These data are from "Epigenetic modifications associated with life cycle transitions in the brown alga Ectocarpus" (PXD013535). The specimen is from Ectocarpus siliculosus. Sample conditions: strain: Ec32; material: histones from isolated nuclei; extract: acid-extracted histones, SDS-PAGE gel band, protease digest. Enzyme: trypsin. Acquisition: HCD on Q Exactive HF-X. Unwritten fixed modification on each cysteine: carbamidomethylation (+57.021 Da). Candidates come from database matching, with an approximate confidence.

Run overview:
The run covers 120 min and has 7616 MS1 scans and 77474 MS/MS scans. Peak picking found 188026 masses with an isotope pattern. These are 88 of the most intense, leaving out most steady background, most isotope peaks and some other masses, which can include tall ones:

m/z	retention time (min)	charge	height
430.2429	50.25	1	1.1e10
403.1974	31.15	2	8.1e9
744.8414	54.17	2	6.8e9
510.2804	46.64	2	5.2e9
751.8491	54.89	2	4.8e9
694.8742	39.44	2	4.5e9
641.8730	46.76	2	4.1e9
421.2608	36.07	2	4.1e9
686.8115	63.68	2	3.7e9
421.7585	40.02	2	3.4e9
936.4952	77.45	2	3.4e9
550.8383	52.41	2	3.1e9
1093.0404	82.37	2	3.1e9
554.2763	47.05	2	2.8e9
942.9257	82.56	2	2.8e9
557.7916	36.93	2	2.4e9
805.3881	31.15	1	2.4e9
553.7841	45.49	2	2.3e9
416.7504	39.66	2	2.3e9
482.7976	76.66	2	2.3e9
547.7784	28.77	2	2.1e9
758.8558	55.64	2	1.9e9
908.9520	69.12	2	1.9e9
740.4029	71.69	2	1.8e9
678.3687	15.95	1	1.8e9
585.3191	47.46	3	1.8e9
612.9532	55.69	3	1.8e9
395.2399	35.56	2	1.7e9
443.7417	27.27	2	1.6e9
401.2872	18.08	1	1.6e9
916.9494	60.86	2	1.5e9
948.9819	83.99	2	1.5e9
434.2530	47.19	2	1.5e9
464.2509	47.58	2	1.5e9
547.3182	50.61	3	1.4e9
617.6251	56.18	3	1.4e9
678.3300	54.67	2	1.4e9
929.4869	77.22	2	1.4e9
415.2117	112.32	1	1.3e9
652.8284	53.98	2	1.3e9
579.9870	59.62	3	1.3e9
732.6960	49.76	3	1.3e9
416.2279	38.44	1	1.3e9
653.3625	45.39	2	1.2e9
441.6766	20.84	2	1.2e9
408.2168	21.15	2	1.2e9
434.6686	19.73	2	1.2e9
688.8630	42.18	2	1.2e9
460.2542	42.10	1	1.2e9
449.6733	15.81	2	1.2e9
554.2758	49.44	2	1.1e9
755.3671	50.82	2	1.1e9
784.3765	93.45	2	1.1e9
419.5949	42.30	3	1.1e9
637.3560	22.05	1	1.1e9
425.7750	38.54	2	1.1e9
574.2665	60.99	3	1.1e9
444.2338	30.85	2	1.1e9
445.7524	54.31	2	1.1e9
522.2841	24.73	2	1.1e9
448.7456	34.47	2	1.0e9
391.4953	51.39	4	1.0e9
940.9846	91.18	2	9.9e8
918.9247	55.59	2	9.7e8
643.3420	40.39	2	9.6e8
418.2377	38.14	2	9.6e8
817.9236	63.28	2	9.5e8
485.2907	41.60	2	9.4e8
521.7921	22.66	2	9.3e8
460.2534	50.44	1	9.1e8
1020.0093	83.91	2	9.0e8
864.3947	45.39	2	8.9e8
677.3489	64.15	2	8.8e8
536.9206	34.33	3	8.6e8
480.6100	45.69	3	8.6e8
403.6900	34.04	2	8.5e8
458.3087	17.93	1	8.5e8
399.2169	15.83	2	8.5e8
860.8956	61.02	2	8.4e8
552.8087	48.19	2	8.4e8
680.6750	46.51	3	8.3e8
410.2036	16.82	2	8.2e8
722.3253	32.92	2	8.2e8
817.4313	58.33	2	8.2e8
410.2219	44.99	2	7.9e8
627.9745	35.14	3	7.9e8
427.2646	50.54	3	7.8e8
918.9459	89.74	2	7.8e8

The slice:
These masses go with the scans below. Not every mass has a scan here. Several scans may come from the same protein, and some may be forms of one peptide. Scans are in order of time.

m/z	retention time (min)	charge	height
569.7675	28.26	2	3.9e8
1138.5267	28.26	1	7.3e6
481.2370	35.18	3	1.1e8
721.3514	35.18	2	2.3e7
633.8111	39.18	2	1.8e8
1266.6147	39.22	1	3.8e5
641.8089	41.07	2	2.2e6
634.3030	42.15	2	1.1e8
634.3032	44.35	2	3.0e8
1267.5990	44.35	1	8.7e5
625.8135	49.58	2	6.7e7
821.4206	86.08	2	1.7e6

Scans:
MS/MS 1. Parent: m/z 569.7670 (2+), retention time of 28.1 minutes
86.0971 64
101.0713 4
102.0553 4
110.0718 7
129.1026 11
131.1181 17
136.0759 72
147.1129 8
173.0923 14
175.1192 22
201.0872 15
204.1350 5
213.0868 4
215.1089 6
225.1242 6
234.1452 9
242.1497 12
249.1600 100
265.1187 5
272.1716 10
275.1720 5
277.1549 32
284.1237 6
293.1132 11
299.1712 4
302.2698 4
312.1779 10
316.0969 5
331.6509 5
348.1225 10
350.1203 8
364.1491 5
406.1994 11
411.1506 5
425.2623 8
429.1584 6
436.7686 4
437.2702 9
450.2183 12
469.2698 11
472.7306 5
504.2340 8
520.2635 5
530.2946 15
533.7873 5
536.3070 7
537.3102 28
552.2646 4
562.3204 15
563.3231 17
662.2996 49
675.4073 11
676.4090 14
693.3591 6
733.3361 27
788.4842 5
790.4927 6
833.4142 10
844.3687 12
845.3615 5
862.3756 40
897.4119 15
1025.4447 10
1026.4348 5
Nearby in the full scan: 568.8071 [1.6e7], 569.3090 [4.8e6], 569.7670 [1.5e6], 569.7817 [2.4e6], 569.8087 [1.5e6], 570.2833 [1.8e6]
Fragment annotation: 147.1129 [y1 +K], 234.1452 [y2 +S], 450.2183 [y4 +SE], 662.2996 [y6 +PD], 331.6509 [y6 2+], 733.3361 [y7 +A], 862.3756 [y8 +E], 1025.4447 [y9 +Y], 277.1549 [b2 +LY], 406.1994 [b3 +E], 129.1026 [y1-H2O], 844.3687 [y8-H2O], 845.3615 [y8-NH3], 249.1600 [a2], 213.0868 [int. PD], 265.1187 [int. YE-CO], 284.1237 [int. APD], 293.1132 [int. YE], 364.1491 [int. YEA], 429.1584 [int. PDSE], 86.0971 [immonium L/I], 102.0553 [immonium E], 136.0759 [immonium Y]
Proposed sequence: LYEAPDSESK - 0.99
Likely also present: AEM[Oxidation]ILHLHR, charge 2, m/z 568.31; its peaks: 175.1192 [y1], 201.0872 [b2], 312.1779 [y2], 348.1225 [b3], 425.2623 [y3], 562.3204 [y4], 675.4073 [y5], 788.4842 [y6]

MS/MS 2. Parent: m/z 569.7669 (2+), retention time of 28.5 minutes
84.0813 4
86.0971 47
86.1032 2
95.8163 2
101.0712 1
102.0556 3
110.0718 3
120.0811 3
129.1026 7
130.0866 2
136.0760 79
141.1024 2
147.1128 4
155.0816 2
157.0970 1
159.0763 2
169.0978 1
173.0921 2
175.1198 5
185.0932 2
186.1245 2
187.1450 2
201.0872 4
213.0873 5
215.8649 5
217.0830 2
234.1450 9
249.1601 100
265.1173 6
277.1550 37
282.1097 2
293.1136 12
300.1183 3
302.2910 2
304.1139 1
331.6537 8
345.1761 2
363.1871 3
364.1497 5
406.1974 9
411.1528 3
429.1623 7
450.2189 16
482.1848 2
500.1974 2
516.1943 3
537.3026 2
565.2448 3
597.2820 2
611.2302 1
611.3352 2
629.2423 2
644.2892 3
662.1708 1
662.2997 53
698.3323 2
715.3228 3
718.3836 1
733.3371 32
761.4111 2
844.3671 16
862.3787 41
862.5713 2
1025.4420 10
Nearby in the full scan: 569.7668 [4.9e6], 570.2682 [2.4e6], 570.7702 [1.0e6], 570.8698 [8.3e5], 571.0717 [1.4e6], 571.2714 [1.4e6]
Same precursor as scan 1 and at about the same time. Shared peaks include that scan's y1, y2, y4, y6, y6 2+, y7, y8 and y9.
Fragment annotation: 147.1128 [y1 +K], 234.1450 [y2 +S], 363.1871 [y3 +E], 450.2189 [y4 +S], 565.2448 [y5 +D], 662.2997 [y6 +P], 331.6537 [y6 2+], 733.3371 [y7 +A], 862.3787 [y8 +E], 1025.4420 [y9 +Y], 277.1550 [b2 +LY], 406.1974 [b3 +E], 129.1026 [y1-H2O], 130.0866 [y1-NH3], 345.1761 [y3-H2O], 644.2892 [y6-H2O], 715.3228 [y7-H2O], 844.3671 [y8-H2O], 249.1601 [a2], 141.1024 [int. AP-CO], 169.0978 [int. AP], 173.0921 [int. EA-CO], 185.0932 [int. PD-CO], 201.0872 [int. EA], 213.0873 [int. PD], 217.0830 [int. SE], 265.1173 [int. YE-CO], 282.1097 [int. PDS-H2O], 293.1136 [int. YE], 300.1183 [int. PDS], 304.1139 [int. SES], 364.1497 [int. YEA], 429.1623 [int. PDSE], 516.1943 [int. PDSES], 84.0813 [immonium K-NH3], 86.0971 [immonium L/I], 102.0556 [immonium E], 136.0760 [immonium Y]
Proposed sequence: LYEAPDSESK - 0.99

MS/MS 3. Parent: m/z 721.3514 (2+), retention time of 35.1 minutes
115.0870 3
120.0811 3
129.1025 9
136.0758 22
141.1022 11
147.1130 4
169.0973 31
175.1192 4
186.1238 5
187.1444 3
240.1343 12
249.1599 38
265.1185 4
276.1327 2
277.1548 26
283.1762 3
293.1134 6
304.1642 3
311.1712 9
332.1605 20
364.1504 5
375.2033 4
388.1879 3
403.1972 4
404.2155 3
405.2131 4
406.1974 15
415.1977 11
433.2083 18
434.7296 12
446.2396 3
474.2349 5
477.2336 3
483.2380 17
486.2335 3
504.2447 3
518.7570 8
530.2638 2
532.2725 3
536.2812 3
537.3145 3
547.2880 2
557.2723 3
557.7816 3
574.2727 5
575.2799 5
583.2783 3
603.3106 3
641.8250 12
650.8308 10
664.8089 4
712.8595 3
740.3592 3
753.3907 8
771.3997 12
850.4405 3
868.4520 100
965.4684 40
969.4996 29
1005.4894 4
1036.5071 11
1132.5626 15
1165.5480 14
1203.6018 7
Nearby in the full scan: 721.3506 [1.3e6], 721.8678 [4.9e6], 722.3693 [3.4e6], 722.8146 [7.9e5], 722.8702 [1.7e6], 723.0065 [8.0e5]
Relative to scan 1, the neutral mass is about 303.17 Da heavier. The peaks in common include scan 1's b2 and b3. Shifted by that mass, divided by the ion's charge: scan 1's y2 to 537.3145 (y4 here), y4 to 753.3907 (y6 here), y6 to 965.4684 (y8 here), y6 2+ to 483.2380 (y8 2+ here), y7 to 1036.5071 (y9 here).
Fragment annotation: 175.1192 [y1 +R], 537.3145 [y4 +SKF], 753.3907 [y6 +SE], 965.4684 [y8 +PD], 483.2380 [y8 2+], 1036.5071 [y9 +A], 518.7570 [y9 2+], 1165.5480 [y10 +E], 583.2783 [y10 2+], 664.8089 [y11 2+ +Y], 277.1548 [b2 +LY], 406.1974 [b3 +E], 477.2336 [b4 +A], 474.2349 [y8-H2O 2+], 574.2727 [y10-H2O 2+], 388.1879 [b3-H2O], 249.1599 [a2], 364.1504 [int. YEA], 120.0811 [immonium F], 136.0758 [immonium Y]
Proposed sequence: LYEAPDSESKFR - 0.99

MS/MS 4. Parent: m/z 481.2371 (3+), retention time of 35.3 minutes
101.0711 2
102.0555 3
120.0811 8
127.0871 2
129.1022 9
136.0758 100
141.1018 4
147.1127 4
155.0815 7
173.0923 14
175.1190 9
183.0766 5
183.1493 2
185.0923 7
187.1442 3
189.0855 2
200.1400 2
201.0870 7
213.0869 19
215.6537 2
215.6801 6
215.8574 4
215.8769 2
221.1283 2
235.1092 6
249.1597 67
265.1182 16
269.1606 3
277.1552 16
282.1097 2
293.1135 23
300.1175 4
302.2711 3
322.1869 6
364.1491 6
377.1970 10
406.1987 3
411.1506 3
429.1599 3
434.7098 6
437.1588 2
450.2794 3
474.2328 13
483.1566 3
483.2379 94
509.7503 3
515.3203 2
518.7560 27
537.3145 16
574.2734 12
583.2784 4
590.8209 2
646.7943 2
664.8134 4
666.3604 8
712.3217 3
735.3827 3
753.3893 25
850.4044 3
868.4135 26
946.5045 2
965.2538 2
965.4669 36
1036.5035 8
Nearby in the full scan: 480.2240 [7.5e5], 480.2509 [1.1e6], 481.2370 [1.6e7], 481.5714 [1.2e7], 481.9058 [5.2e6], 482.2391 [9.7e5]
Same neutral mass as scan 3, at another charge and at about the same time. The peaks in common include scan 3's y4, y6, y8, y8 2+, y9, y9 2+, y10 2+ and y11 2+.
Fragment annotation: 175.1190 [y1 +R], 322.1869 [y2 +F], 450.2794 [y3 +K], 537.3145 [y4 +S], 269.1606 [y4 2+], 666.3604 [y5 +E], 753.3893 [y6 +S], 377.1970 [y6 2+], 868.4135 [y7 +D], 434.7098 [y7 2+], 965.4669 [y8 +P], 483.2379 [y8 2+], 1036.5035 [y9 +A], 518.7560 [y9 2+], 583.2784 [y10 2+ +E], 664.8134 [y11 2+ +Y], 277.1552 [b2 +LY], 406.1987 [b3 +E], 735.3827 [y6-H2O], 850.4044 [y7-H2O], 474.2328 [y8-H2O 2+], 509.7503 [y9-H2O 2+], 574.2734 [y10-H2O 2+], 249.1597 [a2], 173.0923 [int. EA-CO], 183.0766 [int. EA-H2O], 185.0923 [int. PD-CO], 201.0870 [int. EA], 213.0869 [int. PD], 265.1182 [int. YE-CO], 282.1097 [int. PDS-H2O], 293.1135 [int. YE], 300.1175 [int. PDS], 364.1491 [int. YEA], 429.1599 [int. PDSE], 102.0555 [immonium E], 120.0811 [immonium F], 136.0758 [immonium Y]
Proposed sequence: LYEAPDSESKFR - 0.99

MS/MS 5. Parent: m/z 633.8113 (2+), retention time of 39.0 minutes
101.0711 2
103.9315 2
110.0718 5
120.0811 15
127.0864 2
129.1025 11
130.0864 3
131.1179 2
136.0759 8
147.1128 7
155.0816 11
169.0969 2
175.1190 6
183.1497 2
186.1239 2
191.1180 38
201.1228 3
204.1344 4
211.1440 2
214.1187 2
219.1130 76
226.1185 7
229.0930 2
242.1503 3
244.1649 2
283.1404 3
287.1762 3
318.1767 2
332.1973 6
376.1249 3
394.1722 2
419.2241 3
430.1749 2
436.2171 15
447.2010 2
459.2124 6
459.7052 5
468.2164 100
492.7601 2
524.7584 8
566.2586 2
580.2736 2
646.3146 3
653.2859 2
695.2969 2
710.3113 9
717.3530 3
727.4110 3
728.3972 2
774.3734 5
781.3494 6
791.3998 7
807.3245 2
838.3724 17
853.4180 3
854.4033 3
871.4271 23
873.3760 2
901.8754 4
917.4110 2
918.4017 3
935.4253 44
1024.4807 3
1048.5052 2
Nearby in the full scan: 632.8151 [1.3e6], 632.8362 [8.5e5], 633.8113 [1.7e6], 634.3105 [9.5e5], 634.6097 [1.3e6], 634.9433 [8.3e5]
Fragment annotation: 147.1128 [y1 +K], 204.1344 [y2 +G], 318.1767 [y3 +N], 419.2241 [y4 +T], 566.2586 [y5 +M[Oxidation]], 653.2859 [y6 +S], 710.3113 [y7 +G], 781.3494 [y8 +A], 838.3724 [y9 +G], 935.4253 [y10 +P], 468.2164 [y10 2+], 1048.5052 [y11 +L], 524.7584 [y11 2+], 219.1130 [b2 +AF], 332.1973 [b3 +L], 129.1025 [y1-H2O], 130.0864 [y1-NH3], 186.1239 [y2-H2O], 646.3146 [y7-CH4SO], 717.3530 [y8-CH4SO], 774.3734 [y9-CH4SO], 871.4271 [y10-CH4SO], 917.4110 [y10-H2O], 918.4017 [y10-NH3], 436.2171 [y10-CH4SO 2+], 459.2124 [y10-H2O 2+], 459.7052 [y10-NH3 2+], 492.7601 [y11-CH4SO 2+], 191.1180 [a2], 127.0864 [int. PG-CO], 155.0816 [int. PG], 183.1497 [int. LP-CO], 211.1440 [int. LP], 226.1185 [int. PGA], 283.1404 [int. PGAG], 120.0811 [immonium F]
Proposed sequence: AFLPGAGSM[Oxidation]TNGK - 0.99

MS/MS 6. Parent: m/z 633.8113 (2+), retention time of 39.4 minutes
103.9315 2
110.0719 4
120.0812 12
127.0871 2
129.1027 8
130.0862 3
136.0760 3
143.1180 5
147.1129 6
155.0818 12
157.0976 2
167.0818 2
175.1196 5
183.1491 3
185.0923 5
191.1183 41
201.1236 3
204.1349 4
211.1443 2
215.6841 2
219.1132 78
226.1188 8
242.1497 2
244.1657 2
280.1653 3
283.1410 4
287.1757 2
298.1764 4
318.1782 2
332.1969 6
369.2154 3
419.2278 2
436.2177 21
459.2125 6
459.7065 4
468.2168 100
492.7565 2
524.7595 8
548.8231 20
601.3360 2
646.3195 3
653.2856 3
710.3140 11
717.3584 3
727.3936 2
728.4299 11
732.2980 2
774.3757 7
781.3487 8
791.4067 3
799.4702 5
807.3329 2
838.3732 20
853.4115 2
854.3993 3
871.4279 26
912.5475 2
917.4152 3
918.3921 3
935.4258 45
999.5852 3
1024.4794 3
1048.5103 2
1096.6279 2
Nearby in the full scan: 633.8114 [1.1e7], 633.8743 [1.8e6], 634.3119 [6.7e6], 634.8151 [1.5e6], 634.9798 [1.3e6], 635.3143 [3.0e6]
The same precursor as scan 5 and at about the same time. Recurring here: scan 5's y4, y7, y8, y9, y10, y10 2+, y11 and y11 2+.
Fragment annotation: 147.1129 [y1 +K], 204.1349 [y2 +G], 318.1782 [y3 +N], 419.2278 [y4 +T], 710.3140 [y7 +GSM[Oxidation]], 781.3487 [y8 +A], 838.3732 [y9 +G], 935.4258 [y10 +P], 468.2168 [y10 2+], 1048.5103 [y11 +L], 524.7595 [y11 2+], 219.1132 [b2 +AF], 332.1969 [b3 +L], 129.1027 [y1-H2O], 130.0862 [y1-NH3], 646.3195 [y7-CH4SO], 717.3584 [y8-CH4SO], 774.3757 [y9-CH4SO], 871.4279 [y10-CH4SO], 917.4152 [y10-H2O], 918.3921 [y10-NH3], 436.2177 [y10-CH4SO 2+], 459.2125 [y10-H2O 2+], 459.7065 [y10-NH3 2+], 492.7565 [y11-CH4SO 2+], 191.1183 [a2], 127.0871 [int. PG-CO], 155.0818 [int. PG], 183.1491 [int. LP-CO], 211.1443 [int. LP], 226.1188 [int. PGA], 283.1410 [int. PGAG], 120.0812 [immonium F]
Proposed sequence: AFLPGAGSM[Oxidation]TNGK - 0.99
Likely also present: GLPSLAPVKQEK, charge 2, m/z 633.87; its peaks: 728.4299 [y6], 799.4702 [y7], 912.5475 [y8], 999.5852 [y9]

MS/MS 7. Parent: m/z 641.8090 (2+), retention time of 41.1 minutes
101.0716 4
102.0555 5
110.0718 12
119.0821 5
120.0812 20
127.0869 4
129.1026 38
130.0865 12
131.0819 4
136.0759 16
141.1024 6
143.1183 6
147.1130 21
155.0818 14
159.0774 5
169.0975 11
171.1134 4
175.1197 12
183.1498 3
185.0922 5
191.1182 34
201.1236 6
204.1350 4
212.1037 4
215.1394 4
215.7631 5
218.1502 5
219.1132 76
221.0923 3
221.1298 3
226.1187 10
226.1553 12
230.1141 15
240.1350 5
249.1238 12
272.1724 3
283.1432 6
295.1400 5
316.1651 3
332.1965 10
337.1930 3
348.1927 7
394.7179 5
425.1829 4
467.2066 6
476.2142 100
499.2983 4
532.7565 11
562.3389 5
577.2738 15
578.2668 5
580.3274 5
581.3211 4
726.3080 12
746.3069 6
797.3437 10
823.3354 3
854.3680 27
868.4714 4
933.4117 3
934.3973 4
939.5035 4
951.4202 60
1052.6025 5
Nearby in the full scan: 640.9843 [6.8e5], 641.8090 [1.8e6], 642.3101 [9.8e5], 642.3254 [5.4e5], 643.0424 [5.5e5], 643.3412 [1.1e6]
Against scan 5, the neutral mass is about 16.00 Da heavier. Shared peaks include that scan's b2, b3, y1 and y2. Moved by the same mass, divided by the ion's charge: that scan's y7 to 726.3080, y8 to 797.3437, y9 to 854.3680, y10 to 951.4202, y10 2+ to 476.2142.
Fragment annotation: 147.1130 [y1 +K], 204.1350 [y2 +G], 726.3080 [y7], 797.3437 [y8 +A], 854.3680 [y9 +G], 951.4202 [y10 +P], 476.2142 [y10 2+], 532.7565 [y11 2+ +L], 219.1132 [b2 +AF], 332.1965 [b3 +L], 129.1026 [y1-H2O], 130.0865 [y1-NH3], 933.4117 [y10-H2O], 934.3973 [y10-NH3], 467.2066 [y10-H2O 2+], 191.1182 [a2], 127.0869 [int. PG-CO], 155.0818 [int. PG], 226.1187 [int. PGA], 120.0812 [immonium F]
Proposed sequence: AFLPGAGSM[Dioxidation]TNGK - 0.85; alternatively something unlisted - 0.15

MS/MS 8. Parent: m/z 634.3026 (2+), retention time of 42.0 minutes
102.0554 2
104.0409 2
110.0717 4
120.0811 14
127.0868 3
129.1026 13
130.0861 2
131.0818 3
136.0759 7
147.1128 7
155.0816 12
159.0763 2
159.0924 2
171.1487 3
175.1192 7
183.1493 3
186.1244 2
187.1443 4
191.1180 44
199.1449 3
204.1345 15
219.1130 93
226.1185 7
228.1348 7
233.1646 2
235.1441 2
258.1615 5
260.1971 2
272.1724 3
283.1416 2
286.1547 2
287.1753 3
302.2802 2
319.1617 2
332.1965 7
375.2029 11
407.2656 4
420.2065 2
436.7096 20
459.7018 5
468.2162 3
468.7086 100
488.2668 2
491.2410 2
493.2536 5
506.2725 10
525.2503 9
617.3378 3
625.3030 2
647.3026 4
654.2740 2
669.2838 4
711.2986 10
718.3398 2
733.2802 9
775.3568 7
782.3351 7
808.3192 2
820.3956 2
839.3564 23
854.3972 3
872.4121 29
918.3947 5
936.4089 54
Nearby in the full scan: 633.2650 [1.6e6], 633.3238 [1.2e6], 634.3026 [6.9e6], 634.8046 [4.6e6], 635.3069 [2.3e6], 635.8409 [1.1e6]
Compared with scan 5, the neutral mass is about 0.98 Da heavier. Shared peaks include that scan's b2, b3, y1 and y2. Shifted by that mass: that scan's y3 to 319.1617, y4 to 420.2065, y6 to 654.2740, y7 to 711.2986, y8 to 782.3351.
Fragment annotation: 147.1128 [y1 +K], 204.1345 [y2 +G], 319.1617 [y3 +N[Deamidated]], 420.2065 [y4 +T], 654.2740 [y6 +SM[Oxidation]], 711.2986 [y7 +G], 782.3351 [y8 +A], 839.3564 [y9 +G], 936.4089 [y10 +P], 468.7086 [y10 2+], 525.2503 [y11 2+ +L], 219.1130 [b2 +AF], 332.1965 [b3 +L], 129.1026 [y1-H2O], 130.0861 [y1-NH3], 186.1244 [y2-H2O], 647.3026 [y7-CH4SO], 718.3398 [y8-CH4SO], 775.3568 [y9-CH4SO], 872.4121 [y10-CH4SO], 918.3947 [y10-H2O], 436.7096 [y10-CH4SO 2+], 459.7018 [y10-H2O 2+], 493.2536 [y11-CH4SO 2+], 191.1180 [a2], 625.3030 [prec-H2O 2+], 127.0868 [int. PG-CO], 155.0816 [int. PG], 226.1185 [int. PGA], 283.1416 [int. PGAG], 120.0811 [immonium F]
Proposed sequence: AFLPGAGSM[Oxidation]TN[Deamidated]GK - 0.99

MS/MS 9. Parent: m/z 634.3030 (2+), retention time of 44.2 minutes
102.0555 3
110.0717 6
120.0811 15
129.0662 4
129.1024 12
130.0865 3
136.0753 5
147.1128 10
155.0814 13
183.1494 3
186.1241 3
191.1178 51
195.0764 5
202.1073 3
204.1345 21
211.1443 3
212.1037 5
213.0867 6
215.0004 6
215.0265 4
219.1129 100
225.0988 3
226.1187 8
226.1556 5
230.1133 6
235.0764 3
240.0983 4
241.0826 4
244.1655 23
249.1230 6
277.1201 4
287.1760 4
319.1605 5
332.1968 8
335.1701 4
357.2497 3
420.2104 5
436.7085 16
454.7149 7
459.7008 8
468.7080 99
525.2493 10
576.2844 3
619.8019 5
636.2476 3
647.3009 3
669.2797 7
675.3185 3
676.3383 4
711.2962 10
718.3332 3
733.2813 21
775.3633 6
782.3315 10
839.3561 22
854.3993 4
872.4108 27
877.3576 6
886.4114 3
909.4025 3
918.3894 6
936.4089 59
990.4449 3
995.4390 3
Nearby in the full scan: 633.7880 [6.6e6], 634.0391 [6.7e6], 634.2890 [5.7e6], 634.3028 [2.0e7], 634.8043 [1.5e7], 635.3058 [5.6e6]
The same precursor as scan 8, but 2 min later. Shared peaks include scan 8's y3, y4, y7, y8, y9, y10, y10 2+ and y11 2+.
Fragment annotation: 147.1128 [y1 +K], 204.1345 [y2 +G], 319.1605 [y3 +N[Deamidated]], 420.2104 [y4 +T], 711.2962 [y7 +GSM[Oxidation]], 782.3315 [y8 +A], 839.3561 [y9 +G], 936.4089 [y10 +P], 468.7080 [y10 2+], 525.2493 [y11 2+ +L], 219.1129 [b2 +AF], 332.1968 [b3 +L], 129.1024 [y1-H2O], 130.0865 [y1-NH3], 186.1241 [y2-H2O], 647.3009 [y7-CH4SO], 718.3332 [y8-CH4SO], 775.3633 [y9-CH4SO], 872.4108 [y10-CH4SO], 436.7085 [y10-CH4SO 2+], 459.7008 [y10-H2O 2+], 191.1178 [a2], 129.0662 [int. GA], 155.0814 [int. PG], 183.1494 [int. LP-CO], 211.1443 [int. LP], 226.1187 [int. PGA], 235.0764 [int. SM[Oxidation]], 120.0811 [immonium F]
Proposed sequence: AFLPGAGSM[Oxidation]TN[Deamidated]GK - 0.99

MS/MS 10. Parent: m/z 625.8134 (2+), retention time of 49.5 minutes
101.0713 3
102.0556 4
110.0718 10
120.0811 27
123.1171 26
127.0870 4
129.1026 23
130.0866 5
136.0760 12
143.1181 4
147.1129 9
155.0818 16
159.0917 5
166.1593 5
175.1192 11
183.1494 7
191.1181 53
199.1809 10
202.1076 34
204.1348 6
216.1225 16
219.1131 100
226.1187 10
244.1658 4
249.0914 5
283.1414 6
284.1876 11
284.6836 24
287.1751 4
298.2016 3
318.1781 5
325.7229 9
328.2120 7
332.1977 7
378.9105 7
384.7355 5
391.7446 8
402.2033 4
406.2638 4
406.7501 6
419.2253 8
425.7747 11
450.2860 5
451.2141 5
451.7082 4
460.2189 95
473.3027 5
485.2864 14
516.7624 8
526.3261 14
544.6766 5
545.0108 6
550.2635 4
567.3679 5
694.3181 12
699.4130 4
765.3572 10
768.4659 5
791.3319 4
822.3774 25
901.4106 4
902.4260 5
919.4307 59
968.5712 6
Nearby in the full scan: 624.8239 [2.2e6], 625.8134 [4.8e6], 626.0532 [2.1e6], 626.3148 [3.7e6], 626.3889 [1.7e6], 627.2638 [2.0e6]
Compared with scan 5, the neutral mass is about 16.00 Da lighter. The peaks in common include that scan's b2, b3, y1, y2, y3 and y4. Moved by the same mass: that scan's y5 to 550.2635, y7 to 694.3181, y8 to 765.3572, y9 to 822.3774, y10 to 919.4307.
Fragment annotation: 147.1129 [y1 +K], 204.1348 [y2 +G], 318.1781 [y3 +N], 419.2253 [y4 +T], 550.2635 [y5 +M], 694.3181 [y7 +GS], 765.3572 [y8 +A], 822.3774 [y9 +G], 919.4307 [y10 +P], 460.2189 [y10 2+], 516.7624 [y11 2+ +L], 219.1131 [b2 +AF], 332.1977 [b3 +L], 129.1026 [y1-H2O], 130.0866 [y1-NH3], 402.2033 [y4-NH3], 451.2141 [y10-H2O 2+], 451.7082 [y10-NH3 2+], 191.1181 [a2], 127.0870 [int. PG-CO], 155.0818 [int. PG], 226.1187 [int. PGA], 283.1414 [int. PGAG], 120.0811 [immonium F]
Proposed sequence: AFLPGAGSMTNGK - 0.99

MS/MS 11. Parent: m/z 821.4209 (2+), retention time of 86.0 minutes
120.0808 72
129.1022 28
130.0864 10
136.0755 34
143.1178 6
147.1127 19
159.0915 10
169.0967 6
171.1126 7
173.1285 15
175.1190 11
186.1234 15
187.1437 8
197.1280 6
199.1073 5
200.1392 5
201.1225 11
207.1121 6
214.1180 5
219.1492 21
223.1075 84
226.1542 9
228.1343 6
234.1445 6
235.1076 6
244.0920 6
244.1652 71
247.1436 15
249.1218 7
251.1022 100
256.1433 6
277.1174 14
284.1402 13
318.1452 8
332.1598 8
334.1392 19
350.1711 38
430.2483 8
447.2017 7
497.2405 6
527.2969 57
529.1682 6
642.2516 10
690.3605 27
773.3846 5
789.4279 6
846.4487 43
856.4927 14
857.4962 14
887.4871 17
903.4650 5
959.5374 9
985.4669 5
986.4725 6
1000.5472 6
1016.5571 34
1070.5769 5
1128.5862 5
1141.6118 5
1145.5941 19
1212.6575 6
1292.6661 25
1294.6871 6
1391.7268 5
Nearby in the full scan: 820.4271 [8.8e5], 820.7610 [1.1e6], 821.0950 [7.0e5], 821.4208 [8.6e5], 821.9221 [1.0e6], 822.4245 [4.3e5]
Fragment annotation: 147.1127 [y1 +K], 244.1652 [y2 +P], 430.2483 [y3 +W], 527.2969 [y4 +P], 690.3605 [y5 +Y], 789.4279 [y6 +V], 846.4487 [y7 +G], 959.5374 [y8 +I], 1016.5571 [y9 +G], 1145.5941 [y10 +E], 1292.6661 [y11 +F], 1391.7268 [y12 +V], 251.1022 [b2 +SY], 350.1711 [b3 +V], 497.2405 [b4 +F], 129.1022 [y1-H2O], 130.0864 [y1-NH3], 226.1542 [y2-H2O], 332.1598 [b3-H2O], 223.1075 [a2], 143.1178 [int. GI-CO], 171.1126 [int. GI], 219.1492 [int. VF-CO], 228.1343 [int. GIG], 247.1436 [int. VF], 249.1218 [int. FE-CO], 256.1433 [int. PW-CO], 277.1174 [int. FE], 284.1402 [int. PW], 334.1392 [int. FEG], 447.2017 [int. YPW], 120.0808 [immonium F], 136.0755 [immonium Y], 159.0915 [immonium W]
Proposed sequence: SYVFEGIGVYPWPK - 0.99

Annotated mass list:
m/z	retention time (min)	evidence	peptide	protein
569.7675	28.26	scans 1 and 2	LYEAPDSESK	Uncharacterized protein (D8LCE7)
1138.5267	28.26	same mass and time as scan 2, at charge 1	LYEAPDSESK	Uncharacterized protein (D8LCE7)
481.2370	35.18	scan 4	LYEAPDSESKFR	Uncharacterized protein (D8LCE7)
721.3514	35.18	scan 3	LYEAPDSESKFR	Uncharacterized protein (D8LCE7)
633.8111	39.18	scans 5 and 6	AFLPGAGSM[Oxidation]TNGK	Uncharacterized protein (D8LCE7)
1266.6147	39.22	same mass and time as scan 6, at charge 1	AFLPGAGSM[Oxidation]TNGK	Uncharacterized protein (D8LCE7)
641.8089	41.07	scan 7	AFLPGAGSM[Dioxidation]TNGK	Uncharacterized protein (D8LCE7)
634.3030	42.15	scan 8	AFLPGAGSM[Oxidation]TN[Deamidated]GK	Uncharacterized protein (D8LCE7)
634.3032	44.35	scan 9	AFLPGAGSM[Oxidation]TN[Deamidated]GK	Uncharacterized protein (D8LCE7)
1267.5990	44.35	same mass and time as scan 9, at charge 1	AFLPGAGSM[Oxidation]TN[Deamidated]GK	Uncharacterized protein (D8LCE7)
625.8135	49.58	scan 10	AFLPGAGSMTNGK	Uncharacterized protein (D8LCE7)
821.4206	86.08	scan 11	SYVFEGIGVYPWPK	Uncharacterized protein (D8LCE7)

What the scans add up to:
- Scans 1, 2, 3, 4, 5, 6, 7, 8, 9, 10 and 11: 4 peptides of Uncharacterized protein (Esi_0103_0021, D8LCE7). These scans cover residues 68-106 of its 430 residues.